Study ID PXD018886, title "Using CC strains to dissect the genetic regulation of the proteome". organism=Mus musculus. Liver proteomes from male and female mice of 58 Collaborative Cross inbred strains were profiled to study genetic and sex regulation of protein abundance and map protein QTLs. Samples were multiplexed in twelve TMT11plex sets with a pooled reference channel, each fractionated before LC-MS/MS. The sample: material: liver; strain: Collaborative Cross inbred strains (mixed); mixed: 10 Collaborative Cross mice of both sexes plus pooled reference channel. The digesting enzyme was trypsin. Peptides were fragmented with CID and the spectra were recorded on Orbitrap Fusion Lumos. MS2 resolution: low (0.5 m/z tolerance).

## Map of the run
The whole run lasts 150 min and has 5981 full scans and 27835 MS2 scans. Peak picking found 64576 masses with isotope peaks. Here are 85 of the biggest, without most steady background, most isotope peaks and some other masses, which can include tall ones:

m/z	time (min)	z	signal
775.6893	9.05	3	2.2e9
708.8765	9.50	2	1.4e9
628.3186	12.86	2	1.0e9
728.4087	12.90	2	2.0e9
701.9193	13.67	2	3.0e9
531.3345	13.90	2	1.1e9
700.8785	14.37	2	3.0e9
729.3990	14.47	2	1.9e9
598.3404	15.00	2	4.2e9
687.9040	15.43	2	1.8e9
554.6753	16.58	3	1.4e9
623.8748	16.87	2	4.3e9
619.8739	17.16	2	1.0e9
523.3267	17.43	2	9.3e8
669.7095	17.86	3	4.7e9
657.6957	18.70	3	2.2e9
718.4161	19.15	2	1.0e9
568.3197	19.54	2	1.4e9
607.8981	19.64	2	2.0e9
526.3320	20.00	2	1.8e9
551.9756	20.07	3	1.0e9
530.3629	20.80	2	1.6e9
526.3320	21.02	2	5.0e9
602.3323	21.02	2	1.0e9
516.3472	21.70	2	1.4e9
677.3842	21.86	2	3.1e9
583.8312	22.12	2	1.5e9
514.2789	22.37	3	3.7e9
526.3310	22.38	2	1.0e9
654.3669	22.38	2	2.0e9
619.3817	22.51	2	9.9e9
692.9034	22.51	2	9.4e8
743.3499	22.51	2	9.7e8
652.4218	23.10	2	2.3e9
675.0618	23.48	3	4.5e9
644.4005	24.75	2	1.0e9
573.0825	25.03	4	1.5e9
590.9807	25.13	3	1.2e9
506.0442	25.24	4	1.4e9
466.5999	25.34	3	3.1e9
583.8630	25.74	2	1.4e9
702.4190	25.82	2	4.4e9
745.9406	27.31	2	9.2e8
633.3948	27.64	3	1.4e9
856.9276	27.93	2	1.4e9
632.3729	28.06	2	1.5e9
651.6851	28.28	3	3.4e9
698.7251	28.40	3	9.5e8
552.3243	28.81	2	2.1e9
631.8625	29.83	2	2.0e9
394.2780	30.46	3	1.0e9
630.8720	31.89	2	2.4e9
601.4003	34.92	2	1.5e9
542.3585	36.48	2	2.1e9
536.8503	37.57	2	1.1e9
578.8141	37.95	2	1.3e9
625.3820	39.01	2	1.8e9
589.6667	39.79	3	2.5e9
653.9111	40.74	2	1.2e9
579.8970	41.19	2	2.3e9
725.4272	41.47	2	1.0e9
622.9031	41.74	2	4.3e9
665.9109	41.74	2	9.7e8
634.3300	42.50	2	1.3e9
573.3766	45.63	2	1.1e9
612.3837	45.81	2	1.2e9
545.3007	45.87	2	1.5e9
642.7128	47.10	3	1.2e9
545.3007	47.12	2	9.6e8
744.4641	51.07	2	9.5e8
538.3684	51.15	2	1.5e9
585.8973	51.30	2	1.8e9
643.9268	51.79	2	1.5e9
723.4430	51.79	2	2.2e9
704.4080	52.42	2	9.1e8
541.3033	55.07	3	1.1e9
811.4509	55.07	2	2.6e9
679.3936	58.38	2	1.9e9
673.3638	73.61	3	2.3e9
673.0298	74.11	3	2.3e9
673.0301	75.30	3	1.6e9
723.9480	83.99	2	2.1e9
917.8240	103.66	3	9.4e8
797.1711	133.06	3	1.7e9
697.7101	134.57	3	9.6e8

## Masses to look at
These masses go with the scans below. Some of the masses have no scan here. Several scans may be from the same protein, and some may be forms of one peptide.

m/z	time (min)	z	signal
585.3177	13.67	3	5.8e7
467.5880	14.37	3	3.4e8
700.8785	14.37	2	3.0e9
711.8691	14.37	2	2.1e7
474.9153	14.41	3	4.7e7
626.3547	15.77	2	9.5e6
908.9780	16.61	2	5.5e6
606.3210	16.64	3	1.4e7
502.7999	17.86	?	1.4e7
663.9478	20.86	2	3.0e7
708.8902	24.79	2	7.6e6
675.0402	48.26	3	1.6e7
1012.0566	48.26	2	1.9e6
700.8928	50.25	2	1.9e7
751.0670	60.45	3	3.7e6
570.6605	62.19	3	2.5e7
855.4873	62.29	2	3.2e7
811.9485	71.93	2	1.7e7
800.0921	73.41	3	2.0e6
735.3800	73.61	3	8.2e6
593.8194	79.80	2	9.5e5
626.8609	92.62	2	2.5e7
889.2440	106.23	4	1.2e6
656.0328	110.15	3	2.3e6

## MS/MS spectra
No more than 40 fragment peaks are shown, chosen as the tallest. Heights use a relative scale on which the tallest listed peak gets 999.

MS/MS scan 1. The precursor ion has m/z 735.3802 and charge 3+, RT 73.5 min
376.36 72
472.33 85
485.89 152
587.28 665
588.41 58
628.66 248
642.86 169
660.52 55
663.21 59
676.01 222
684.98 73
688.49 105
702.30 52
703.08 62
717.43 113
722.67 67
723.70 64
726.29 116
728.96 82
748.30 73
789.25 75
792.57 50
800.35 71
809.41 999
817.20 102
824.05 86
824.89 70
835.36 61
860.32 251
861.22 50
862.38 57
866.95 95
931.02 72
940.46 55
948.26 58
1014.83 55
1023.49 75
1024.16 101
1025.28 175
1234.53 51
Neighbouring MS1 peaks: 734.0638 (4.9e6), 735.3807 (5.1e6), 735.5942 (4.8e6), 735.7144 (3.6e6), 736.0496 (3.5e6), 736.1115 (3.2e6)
Ion assignments: {"y1+": 376.36, "b2+ or y2-H2O+": 472.33, "y3+": 587.28, "y3+ iso1": 588.41, "b9++": 628.66, "y11++": 728.96, "b4+": 748.30, "b12-H2O++": 800.35, "b12++": 809.41, "y13++": 866.95}
Top hit: [TMT6plex]-IEFEGQSVDFVDPNK[TMT6plex] + a sodium ion in place of a proton (+21.982 Da) (site open)
Estimated probability: 0.90
Runners-up: none in contention

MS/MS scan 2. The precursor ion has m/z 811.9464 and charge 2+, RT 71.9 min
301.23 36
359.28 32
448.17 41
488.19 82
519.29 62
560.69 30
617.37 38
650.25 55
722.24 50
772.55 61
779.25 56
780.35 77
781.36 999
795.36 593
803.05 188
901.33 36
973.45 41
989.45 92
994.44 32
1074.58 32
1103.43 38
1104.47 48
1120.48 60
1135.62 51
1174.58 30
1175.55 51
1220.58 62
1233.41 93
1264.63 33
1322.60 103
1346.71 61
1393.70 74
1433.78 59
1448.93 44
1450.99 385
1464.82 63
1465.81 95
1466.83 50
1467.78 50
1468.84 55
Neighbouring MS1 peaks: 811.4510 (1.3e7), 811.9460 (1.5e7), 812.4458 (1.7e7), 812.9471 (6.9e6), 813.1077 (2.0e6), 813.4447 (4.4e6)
Ion assignments: {"b1+": 301.23, "b2+": 448.17, "b3+": 519.29, "b4+": 650.25, "p-H2O++": 803.05, "y8+": 973.45, "b7+": 994.44, "y9+": 1104.47, "y10+": 1175.55, "b9+": 1220.58, "y11+": 1322.60}
Top hit: [TMT6plex]-AFAMTNQ[Deamidated]ILVER
Estimated probability: 0.45
Runners-up: [TMT6plex]-AFAMTN[Deamidated]QILVER (0.20)
The peaks do not settle the modification site.

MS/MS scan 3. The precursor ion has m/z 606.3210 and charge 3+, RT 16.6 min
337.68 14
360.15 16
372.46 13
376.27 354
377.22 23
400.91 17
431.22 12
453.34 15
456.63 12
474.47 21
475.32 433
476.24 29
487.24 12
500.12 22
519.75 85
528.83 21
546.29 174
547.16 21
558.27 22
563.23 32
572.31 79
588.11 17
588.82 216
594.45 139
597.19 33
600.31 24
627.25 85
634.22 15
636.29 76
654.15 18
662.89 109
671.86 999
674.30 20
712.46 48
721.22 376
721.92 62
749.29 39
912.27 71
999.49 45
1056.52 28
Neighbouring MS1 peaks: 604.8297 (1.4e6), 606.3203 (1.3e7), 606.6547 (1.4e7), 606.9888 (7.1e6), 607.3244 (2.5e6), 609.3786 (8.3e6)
Ion assignments: {"y1+": 376.27, "y1+ iso1": 377.22, "y2+": 475.32, "y2+ iso1": 476.24, "b7++": 500.12, "b8-H2O++": 519.75, "b8++": 528.83, "y3+": 546.29, "y3+ iso1": 547.16, "b9-H2O++": 563.23, "b9++": 572.31, "p-H2O+++": 600.31, "b10-H2O++": 627.25, "b10++": 636.29, "b11-H2O++": 662.89, "b11++": 671.86, "b12-H2O++": 712.46, "b12++": 721.22, "b5+": 749.29, "b6+": 912.27, "b7+": 999.49, "b8+": 1056.52}
Top hit: [TMT6plex]-AGEFDYSGSQAVK[TMT6plex]
Estimated probability: 0.99
Runners-up: none in contention

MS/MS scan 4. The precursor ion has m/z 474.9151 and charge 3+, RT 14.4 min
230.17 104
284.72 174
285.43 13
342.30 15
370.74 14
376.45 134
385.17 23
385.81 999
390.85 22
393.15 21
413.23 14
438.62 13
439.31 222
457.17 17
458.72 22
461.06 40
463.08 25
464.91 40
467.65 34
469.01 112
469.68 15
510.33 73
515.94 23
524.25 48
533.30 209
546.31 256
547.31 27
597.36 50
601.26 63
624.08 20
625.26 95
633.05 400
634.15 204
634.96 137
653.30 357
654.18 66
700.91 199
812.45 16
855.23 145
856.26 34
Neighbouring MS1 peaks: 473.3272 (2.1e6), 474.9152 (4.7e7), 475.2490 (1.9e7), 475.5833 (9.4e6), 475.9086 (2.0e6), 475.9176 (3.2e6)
Ion assignments: {"y1+": 376.45, "y5++": 385.81, "b1+": 393.15, "b5++": 439.31, "b6-H2O++": 458.72, "b6++": 467.65, "p-H2O+++": 469.01, "y3+": 546.31, "y3+ iso1": 547.31, "a3+": 625.26, "b3+": 653.30, "b3+ iso1": 654.18}
Top hit: [TMT6plex]-YMESDGIK[TMT6plex] plus a sodium ion in place of a proton (+21.982 Da), site not determined
Estimated probability: 0.90
Runners-up: none in contention

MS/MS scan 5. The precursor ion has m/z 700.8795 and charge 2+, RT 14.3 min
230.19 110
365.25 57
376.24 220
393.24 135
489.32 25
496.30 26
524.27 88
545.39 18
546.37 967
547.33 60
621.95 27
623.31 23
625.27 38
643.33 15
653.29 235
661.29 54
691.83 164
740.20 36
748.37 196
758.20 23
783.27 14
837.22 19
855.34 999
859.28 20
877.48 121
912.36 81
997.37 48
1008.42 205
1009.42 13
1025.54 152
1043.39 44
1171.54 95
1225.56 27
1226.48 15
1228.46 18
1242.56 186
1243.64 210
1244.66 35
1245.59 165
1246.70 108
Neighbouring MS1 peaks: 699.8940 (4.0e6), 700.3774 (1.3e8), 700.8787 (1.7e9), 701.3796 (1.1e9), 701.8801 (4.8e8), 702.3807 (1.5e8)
Compared with scan 4, the neutral mass is about 21.98 Da lighter. The peaks in common include scan 4's b1+, b3+, y1+ and y3+.
Ion assignments: {"a1+": 365.25, "y1+": 376.24, "b1+": 393.24, "y2+": 489.32, "a2+": 496.30, "b2+": 524.27, "y3+": 546.37, "y3+ iso1": 547.33, "a3+": 625.27, "y4-H2O+": 643.33, "b3+": 653.29, "y4+": 661.29, "p-H2O++": 691.83, "b4+": 740.20, "y5+": 748.37, "b5+": 855.34, "y6+": 877.48, "b6+": 912.36, "a7+": 997.37, "y7+": 1008.42, "y7+ iso1": 1009.42, "b7+": 1025.54}
Top hit: [TMT6plex]-YMESDGIK[TMT6plex]
Estimated probability: 0.99
Runners-up: none in contention

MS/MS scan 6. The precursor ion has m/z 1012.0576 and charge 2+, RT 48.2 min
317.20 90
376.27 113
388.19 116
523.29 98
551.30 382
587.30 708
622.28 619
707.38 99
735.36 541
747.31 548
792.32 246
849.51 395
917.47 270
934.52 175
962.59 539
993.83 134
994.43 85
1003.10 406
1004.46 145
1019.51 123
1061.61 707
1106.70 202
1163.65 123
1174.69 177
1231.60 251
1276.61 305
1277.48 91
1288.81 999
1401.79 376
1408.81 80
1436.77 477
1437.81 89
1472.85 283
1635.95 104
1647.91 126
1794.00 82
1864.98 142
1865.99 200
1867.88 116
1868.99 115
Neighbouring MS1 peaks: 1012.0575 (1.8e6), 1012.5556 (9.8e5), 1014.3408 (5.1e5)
Ion assignments: {"b1+": 317.20, "y1+": 376.27, "b2+": 388.19, "a3+": 523.29, "b3+": 551.30, "y3+": 587.30, "b4+": 622.28, "a5+": 707.38, "b5+": 735.36, "y4+": 747.31, "b6+": 792.32, "b7+": 849.51, "y6+": 917.47, "a8+": 934.52, "b8+": 962.59, "p-H2O++": 1003.10, "y7+": 1004.46, "b9+": 1019.51, "y8+": 1061.61, "b10+": 1106.70, "b11+": 1163.65, "y9+": 1174.69, "y10+": 1231.60, "b12+": 1276.61, "b12+ iso1": 1277.48, "y11+": 1288.81, "y12+": 1401.79, "a13+": 1408.81, "b13+": 1436.77, "b13+ iso1": 1437.81, "y13+": 1472.85, "y14+": 1635.95, "b15+": 1647.91}
Top hit: [TMT6plex]-SAYALGGLGSGIC[Carbamidomethyl]PNK[TMT6plex]
Estimated probability: 0.99
Runners-up: none in contention

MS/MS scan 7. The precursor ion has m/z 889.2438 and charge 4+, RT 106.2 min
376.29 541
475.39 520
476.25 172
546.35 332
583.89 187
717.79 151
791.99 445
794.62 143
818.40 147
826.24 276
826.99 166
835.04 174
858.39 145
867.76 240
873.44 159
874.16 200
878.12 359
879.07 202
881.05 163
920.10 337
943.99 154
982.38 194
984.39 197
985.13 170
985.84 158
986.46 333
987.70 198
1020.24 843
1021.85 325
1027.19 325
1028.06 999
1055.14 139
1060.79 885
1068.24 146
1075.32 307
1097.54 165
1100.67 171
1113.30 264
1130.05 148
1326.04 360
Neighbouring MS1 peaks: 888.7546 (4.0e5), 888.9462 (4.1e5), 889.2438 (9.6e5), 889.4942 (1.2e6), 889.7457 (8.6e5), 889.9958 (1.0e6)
Relative to scan 3, the neutral mass is about 1737.00 Da heavier. Shared peaks include scan 3's y1+, y2+ and y3+.
Ion assignments: {"y1+": 376.29, "y2+": 475.39, "y2+ iso1": 476.25, "y3+": 546.35, "b14++": 791.99, "y13++": 794.62, "y6+": 818.40, "b15-H2O++": 826.24, "b15++": 835.04, "y14++": 858.39, "b17++": 920.10, "b18++ or b7+": 984.39, "b8+": 1097.54, "y20++": 1100.67}
Top hit: VEVSK[TMT6plex]VLILGSGGLSIGQAGEFDYSGSQAVK[TMT6plex]
Estimated probability: 0.90
Runners-up: none in contention

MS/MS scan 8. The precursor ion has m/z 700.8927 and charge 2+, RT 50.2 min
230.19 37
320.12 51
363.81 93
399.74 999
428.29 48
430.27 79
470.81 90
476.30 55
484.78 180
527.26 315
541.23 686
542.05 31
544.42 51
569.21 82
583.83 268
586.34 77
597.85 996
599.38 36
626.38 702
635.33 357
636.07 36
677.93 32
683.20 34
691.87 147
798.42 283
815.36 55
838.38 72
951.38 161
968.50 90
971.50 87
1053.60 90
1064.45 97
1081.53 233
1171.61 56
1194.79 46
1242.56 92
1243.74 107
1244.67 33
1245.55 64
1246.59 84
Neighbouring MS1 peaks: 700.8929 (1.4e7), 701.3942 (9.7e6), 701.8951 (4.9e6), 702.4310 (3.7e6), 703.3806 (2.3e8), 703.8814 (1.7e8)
Ion assignments: {"y3+": 320.12, "b5++": 399.74, "b6++": 428.29, "b2+": 430.27, "b7++": 484.78, "b8++": 541.23, "b3-NH3+": 569.21, "b3+": 586.34, "b9++": 597.85, "b10++": 626.38, "p-H2O++": 691.87, "b5+": 798.42, "y8+": 815.36, "b6-NH3+": 838.38, "b7+": 968.50, "y9+": 971.50, "a8+": 1053.60, "b8+": 1081.53, "b9+": 1194.79}
Top hit: [TMT6plex]-AERPDGLILGM
Estimated probability: 0.99
Runners-up: none in contention

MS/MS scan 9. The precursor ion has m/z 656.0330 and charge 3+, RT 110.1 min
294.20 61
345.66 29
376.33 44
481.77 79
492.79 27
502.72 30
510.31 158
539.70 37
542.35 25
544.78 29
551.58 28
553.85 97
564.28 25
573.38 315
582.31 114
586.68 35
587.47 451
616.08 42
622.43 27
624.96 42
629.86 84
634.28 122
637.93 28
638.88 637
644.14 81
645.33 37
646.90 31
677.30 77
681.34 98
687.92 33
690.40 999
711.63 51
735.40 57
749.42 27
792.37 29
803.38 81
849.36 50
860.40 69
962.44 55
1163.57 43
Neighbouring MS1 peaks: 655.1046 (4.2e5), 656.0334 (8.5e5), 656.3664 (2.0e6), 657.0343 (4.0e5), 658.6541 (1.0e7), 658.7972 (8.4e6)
Against scan 6, this peptide measures about 57.02 Da lighter. Shared peaks include that scan's b4+, b5+, b6+, b7+, b8+, b11+, y1+ and y3+. Shifted by that mass: scan 6's y6+ to 860.40.
Ion assignments: {"y3++": 294.20, "y4++": 345.66, "y1+": 376.33, "b8++": 481.77, "y8++": 502.72, "b9++": 510.31, "b10-H2O++": 544.78, "b10++": 553.85, "b11-H2O++": 573.38, "b11++": 582.31, "y3+": 587.47, "b4+": 622.43, "b12-H2O++": 629.86, "b12++": 638.88, "b13-H2O++": 681.34, "y4+ or b13++": 690.40, "b5+": 735.40, "b6+": 792.37, "y5+": 803.38, "b7+": 849.36, "y6+": 860.40, "b8+": 962.44, "b11+": 1163.57}
Top hit: [TMT6plex]-SAYALGGLGSGICPNK[TMT6plex]
Estimated probability: 0.99
Runners-up: none in contention

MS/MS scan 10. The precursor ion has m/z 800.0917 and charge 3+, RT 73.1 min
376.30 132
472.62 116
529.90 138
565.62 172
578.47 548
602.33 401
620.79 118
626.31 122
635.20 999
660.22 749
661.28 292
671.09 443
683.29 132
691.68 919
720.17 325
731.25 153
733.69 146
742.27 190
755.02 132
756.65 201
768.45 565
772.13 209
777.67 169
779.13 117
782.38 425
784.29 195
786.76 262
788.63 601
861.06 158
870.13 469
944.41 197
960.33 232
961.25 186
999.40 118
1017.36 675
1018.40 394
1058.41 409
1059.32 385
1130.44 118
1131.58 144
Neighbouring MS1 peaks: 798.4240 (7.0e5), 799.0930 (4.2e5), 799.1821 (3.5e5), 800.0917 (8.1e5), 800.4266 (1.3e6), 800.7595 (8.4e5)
Ion assignments: {"b8++": 529.90, "y12++": 565.62, "y6+": 660.22, "y6+ iso1": 661.28, "y14++": 671.09, "b11++": 691.68, "b12++": 720.17, "y7+": 731.25, "b5+": 742.27, "b13-H2O++": 768.45, "b13++": 777.67, "b16-H2O++": 861.06, "b16++": 870.13, "b7+": 944.41, "y10+": 960.33, "y11-H2O+": 999.40, "y11+": 1017.36, "y11+ iso1": 1018.40, "b8+": 1058.41, "y12+": 1130.44}
Top hit: [TMT6plex]-GQILTMANPIIGN[Deamidated]GGAPDTTAR
Estimated probability: 0.40
Runners-up: none in contention

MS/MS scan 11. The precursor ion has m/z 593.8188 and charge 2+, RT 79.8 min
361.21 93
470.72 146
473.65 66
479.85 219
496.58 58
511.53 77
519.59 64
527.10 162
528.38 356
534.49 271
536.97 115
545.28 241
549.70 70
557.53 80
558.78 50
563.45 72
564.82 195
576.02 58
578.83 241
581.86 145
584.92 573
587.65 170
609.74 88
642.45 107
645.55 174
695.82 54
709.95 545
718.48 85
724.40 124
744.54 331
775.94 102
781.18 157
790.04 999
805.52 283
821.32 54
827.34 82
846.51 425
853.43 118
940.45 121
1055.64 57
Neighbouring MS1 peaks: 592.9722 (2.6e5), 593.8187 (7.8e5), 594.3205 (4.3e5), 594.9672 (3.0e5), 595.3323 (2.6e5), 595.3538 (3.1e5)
Ion assignments: {"b2-H2O+ or y5-H2O+": 527.10, "b2+ or y5+": 545.28, "p-H2O++": 584.92, "b3+ or y6+": 642.45, "b5+": 827.34, "b6+": 940.45, "b7+": 1055.64}
Top hit: [TMT6plex]-EWPANLDL
Estimated probability: 0.98
Runners-up: none in contention

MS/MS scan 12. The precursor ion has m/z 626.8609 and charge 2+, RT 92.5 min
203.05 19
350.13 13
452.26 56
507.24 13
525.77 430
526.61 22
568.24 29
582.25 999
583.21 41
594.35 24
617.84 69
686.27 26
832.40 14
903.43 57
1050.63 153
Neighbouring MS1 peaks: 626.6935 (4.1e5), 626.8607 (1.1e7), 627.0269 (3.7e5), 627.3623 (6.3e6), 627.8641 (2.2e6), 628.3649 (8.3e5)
Ion assignments: {"y2+": 203.05, "y3+": 350.13, "a4+": 594.35, "p-H2O++": 617.84, "b6+": 832.40, "b7+": 903.43, "b8+": 1050.63}
Top hit: [TMT6plex]-ATGYPLAFIA
Estimated probability: 0.90
Runners-up: none in contention

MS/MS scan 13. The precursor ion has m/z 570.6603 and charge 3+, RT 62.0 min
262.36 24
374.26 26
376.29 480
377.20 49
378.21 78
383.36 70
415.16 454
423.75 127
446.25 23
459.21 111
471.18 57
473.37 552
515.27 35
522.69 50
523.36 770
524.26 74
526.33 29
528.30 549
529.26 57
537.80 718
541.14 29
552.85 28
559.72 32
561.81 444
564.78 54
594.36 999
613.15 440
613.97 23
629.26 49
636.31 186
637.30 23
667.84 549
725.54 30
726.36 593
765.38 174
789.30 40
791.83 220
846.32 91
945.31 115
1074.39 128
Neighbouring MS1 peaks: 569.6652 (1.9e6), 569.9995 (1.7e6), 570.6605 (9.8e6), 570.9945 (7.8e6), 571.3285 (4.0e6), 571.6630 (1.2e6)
Ion assignments: {"y2++": 262.36, "a2+": 374.26, "y1+": 376.29, "y1+ iso1": 377.20, "y4++": 383.36, "b6++ or y5-H2O++": 423.75, "b7++": 473.37, "b3+": 515.27, "y2+": 523.36, "y2+ iso1": 524.26, "b8++": 537.80, "y7++": 541.14, "p-H2O+++": 564.78, "b9++": 594.36, "b4+": 629.26, "y3+": 636.31, "y3+ iso1": 637.30, "b10++": 667.84, "y4+": 765.38, "b5+": 789.30, "b6+": 846.32, "b7+": 945.31, "b8+": 1074.39}
Top hit: [TMT6plex]-TALNC[Carbamidomethyl]GVELFK[TMT6plex]
Estimated probability: 0.99
Runners-up: none in contention

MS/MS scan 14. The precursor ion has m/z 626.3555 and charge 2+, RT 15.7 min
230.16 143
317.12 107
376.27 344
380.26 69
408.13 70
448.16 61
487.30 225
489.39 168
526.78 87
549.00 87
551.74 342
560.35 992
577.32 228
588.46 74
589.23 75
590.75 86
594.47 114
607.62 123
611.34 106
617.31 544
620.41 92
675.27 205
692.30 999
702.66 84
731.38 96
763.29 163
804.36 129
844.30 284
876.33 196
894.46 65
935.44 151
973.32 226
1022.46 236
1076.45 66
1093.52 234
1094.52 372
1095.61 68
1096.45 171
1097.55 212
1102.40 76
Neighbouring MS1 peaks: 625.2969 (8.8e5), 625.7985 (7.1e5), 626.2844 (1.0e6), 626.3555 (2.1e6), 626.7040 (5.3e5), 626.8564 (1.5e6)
Ion assignments: {"b1+": 317.12, "y1+": 376.27, "b2+": 448.16, "y2+": 489.39, "y3+": 560.35, "b3+": 577.32, "p-H2O++": 617.31, "y4+ or b4-NH3+": 675.27, "b4+": 692.30, "b5+": 763.29, "y5+": 804.36, "b6+": 876.33, "y6+": 935.44}
Top hit: [TMT6plex]-SMEDALK[TMT6plex]
Estimated probability: 0.99
Runners-up: none in contention

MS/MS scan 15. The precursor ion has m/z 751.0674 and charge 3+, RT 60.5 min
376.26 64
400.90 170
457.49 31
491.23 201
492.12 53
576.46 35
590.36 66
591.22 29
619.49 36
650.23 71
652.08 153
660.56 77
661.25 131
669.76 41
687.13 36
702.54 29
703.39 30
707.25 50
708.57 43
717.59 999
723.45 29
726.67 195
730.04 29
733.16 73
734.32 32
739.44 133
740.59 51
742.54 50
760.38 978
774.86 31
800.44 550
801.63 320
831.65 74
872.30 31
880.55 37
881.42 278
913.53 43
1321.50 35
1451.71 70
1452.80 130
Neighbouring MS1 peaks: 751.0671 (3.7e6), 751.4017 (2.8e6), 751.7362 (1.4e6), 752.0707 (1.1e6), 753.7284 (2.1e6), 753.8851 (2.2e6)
Ion assignments: {"y1+": 376.26, "y5++": 400.90, "y2+": 491.23, "y2+ iso1": 492.12, "y3+": 590.36, "y3+ iso1": 591.22, "b11++": 619.49, "b12-H2O++ or b12-NH3++": 661.25, "b12++": 669.76, "y4+": 703.39, "b13-H2O++": 717.59, "b13++": 726.67, "b14++": 774.86, "y5+": 800.44, "y5+ iso1": 801.63, "b16++": 881.42, "y6+": 913.53, "b13+": 1451.71}
Top hit: [TMT6plex]-GTPSSGGFDDSTLPLVDK[TMT6plex]
Estimated probability: 0.90
Runners-up: none in contention

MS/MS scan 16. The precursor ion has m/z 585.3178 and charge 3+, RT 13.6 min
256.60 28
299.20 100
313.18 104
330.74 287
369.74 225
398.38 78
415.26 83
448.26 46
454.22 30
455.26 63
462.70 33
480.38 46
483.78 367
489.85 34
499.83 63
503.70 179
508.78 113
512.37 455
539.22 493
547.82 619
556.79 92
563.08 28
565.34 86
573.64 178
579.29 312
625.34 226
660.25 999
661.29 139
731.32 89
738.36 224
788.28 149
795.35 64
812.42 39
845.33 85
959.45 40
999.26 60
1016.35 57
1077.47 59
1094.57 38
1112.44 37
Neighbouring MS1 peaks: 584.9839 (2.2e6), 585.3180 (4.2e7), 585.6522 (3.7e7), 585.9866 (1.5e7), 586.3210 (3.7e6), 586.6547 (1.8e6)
Ion assignments: {"b3++": 256.60, "b4++": 313.18, "y6++": 330.74, "b5++": 369.74, "b2+": 415.26, "y4+": 448.26, "b7++": 455.26, "y10++": 480.38, "b8++": 483.78, "y11-H2O++": 499.83, "b9-H2O++ or b9-NH3++": 503.70, "y11++": 508.78, "b9++": 512.37, "b10-H2O++": 539.22, "b10++": 547.82, "y5+": 563.08, "y12++": 565.34, "p-H2O+++": 579.29, "b4+": 625.34, "y6+": 660.25, "y6+ iso1": 661.29, "y7+": 731.32, "b5+": 738.36, "y8+": 788.28, "b6+": 795.35, "y9+": 845.33, "y10+": 959.45, "y11+": 1016.35, "b10-NH3+": 1077.47, "b10+": 1094.57, "y12-NH3+": 1112.44}
Top hit: [TMT6plex]-ANPIIGNGGAPDTTAR
Estimated probability: 0.99
Runners-up: none in contention

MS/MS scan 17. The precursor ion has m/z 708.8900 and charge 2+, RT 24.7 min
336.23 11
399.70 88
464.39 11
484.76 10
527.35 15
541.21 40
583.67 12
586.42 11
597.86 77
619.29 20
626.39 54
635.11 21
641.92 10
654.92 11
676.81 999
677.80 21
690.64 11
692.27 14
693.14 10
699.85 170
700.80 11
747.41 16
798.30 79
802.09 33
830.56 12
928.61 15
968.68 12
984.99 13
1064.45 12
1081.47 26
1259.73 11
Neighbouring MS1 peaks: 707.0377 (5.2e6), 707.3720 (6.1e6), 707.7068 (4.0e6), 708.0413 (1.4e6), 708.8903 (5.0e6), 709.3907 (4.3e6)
Against scan 8, this peptide measures about 15.99 Da heavier. Recurring here: that scan's b5+, b5++, b8+, b8++, b9++ and b10++.
Ion assignments: {"b5++": 399.70, "b8++": 541.21, "b9++": 597.86, "y6+": 619.29, "b10++": 626.39, "p-H2O++": 699.85, "b5+": 798.30, "b8+": 1081.47}
Top hit: [TMT6plex]-AERPDGLILGM[Oxidation]
Estimated probability: 0.99
Runners-up: none in contention

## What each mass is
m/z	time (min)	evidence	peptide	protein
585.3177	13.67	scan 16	[TMT6plex]-ANPIIGNGGAPDTTAR	Cps1
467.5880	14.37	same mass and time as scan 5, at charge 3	[TMT6plex]-YMESDGIK[TMT6plex]	Cps1
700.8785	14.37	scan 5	[TMT6plex]-YMESDGIK[TMT6plex]	Cps1
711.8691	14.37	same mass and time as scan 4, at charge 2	[TMT6plex]-YMESDGIK[TMT6plex] and a sodium ion in place of a proton (+21.982 Da), position not fixed by the fragments	Cps1
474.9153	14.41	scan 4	[TMT6plex]-YMESDGIK[TMT6plex] with a sodium ion in place of a proton (+21.982 Da) (unlocalised)	Cps1
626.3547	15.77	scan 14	[TMT6plex]-SMEDALK[TMT6plex]	Cps1
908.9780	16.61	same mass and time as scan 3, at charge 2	[TMT6plex]-AGEFDYSGSQAVK[TMT6plex]	Cps1
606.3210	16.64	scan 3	[TMT6plex]-AGEFDYSGSQAVK[TMT6plex]	Cps1
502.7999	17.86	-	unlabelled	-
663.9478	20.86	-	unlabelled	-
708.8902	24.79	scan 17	[TMT6plex]-AERPDGLILGM[Oxidation]	Cps1
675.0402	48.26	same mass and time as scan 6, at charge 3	[TMT6plex]-SAYALGGLGSGIC[Carbamidomethyl]PNK[TMT6plex]	Cps1
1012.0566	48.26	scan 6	[TMT6plex]-SAYALGGLGSGIC[Carbamidomethyl]PNK[TMT6plex]	Cps1
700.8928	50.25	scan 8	[TMT6plex]-AERPDGLILGM	Cps1
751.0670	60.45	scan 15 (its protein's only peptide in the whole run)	[TMT6plex]-GTPSSGGFDDSTLPLVDK[TMT6plex]	Arvcf (rests on one peptide)
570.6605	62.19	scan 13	[TMT6plex]-TALNC[Carbamidomethyl]GVELFK[TMT6plex]	Cps1
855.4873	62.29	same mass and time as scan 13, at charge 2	[TMT6plex]-TALNC[Carbamidomethyl]GVELFK[TMT6plex]	Cps1
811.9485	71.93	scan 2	[TMT6plex]-AFAMTNQ[Deamidated]ILVER (only a guess)	Cps1, if the peptide is right
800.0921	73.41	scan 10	[TMT6plex]-GQILTMANPIIGN[Deamidated]GGAPDTTAR (only a guess)	Cps1, if the peptide is right
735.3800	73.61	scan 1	[TMT6plex]-IEFEGQSVDFVDPNK[TMT6plex] + a sodium ion in place of a proton (+21.982 Da) (site open)	Cps1
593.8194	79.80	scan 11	[TMT6plex]-EWPANLDL	Cps1
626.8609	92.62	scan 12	[TMT6plex]-ATGYPLAFIA	Cps1
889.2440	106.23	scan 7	VEVSK[TMT6plex]VLILGSGGLSIGQAGEFDYSGSQAVK[TMT6plex]	Cps1
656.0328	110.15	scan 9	[TMT6plex]-SAYALGGLGSGICPNK[TMT6plex]	Cps1

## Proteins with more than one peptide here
- Scans 1, 3, 4, 5, 6, 7, 8, 9, 11, 12, 13, 14, 16 and 17: 11 peptides of Carbamoyl-phosphate synthase [ammonia], mitochondrial (Cps1, Q8C196). These scans cover residues 97-112, 120-127, 183-197, 420-450, 498-508, 512-522, 569-575, 588-603, 729-738 and 832-839 of its 1500 residues. Scans 2 and 10 may belong here too.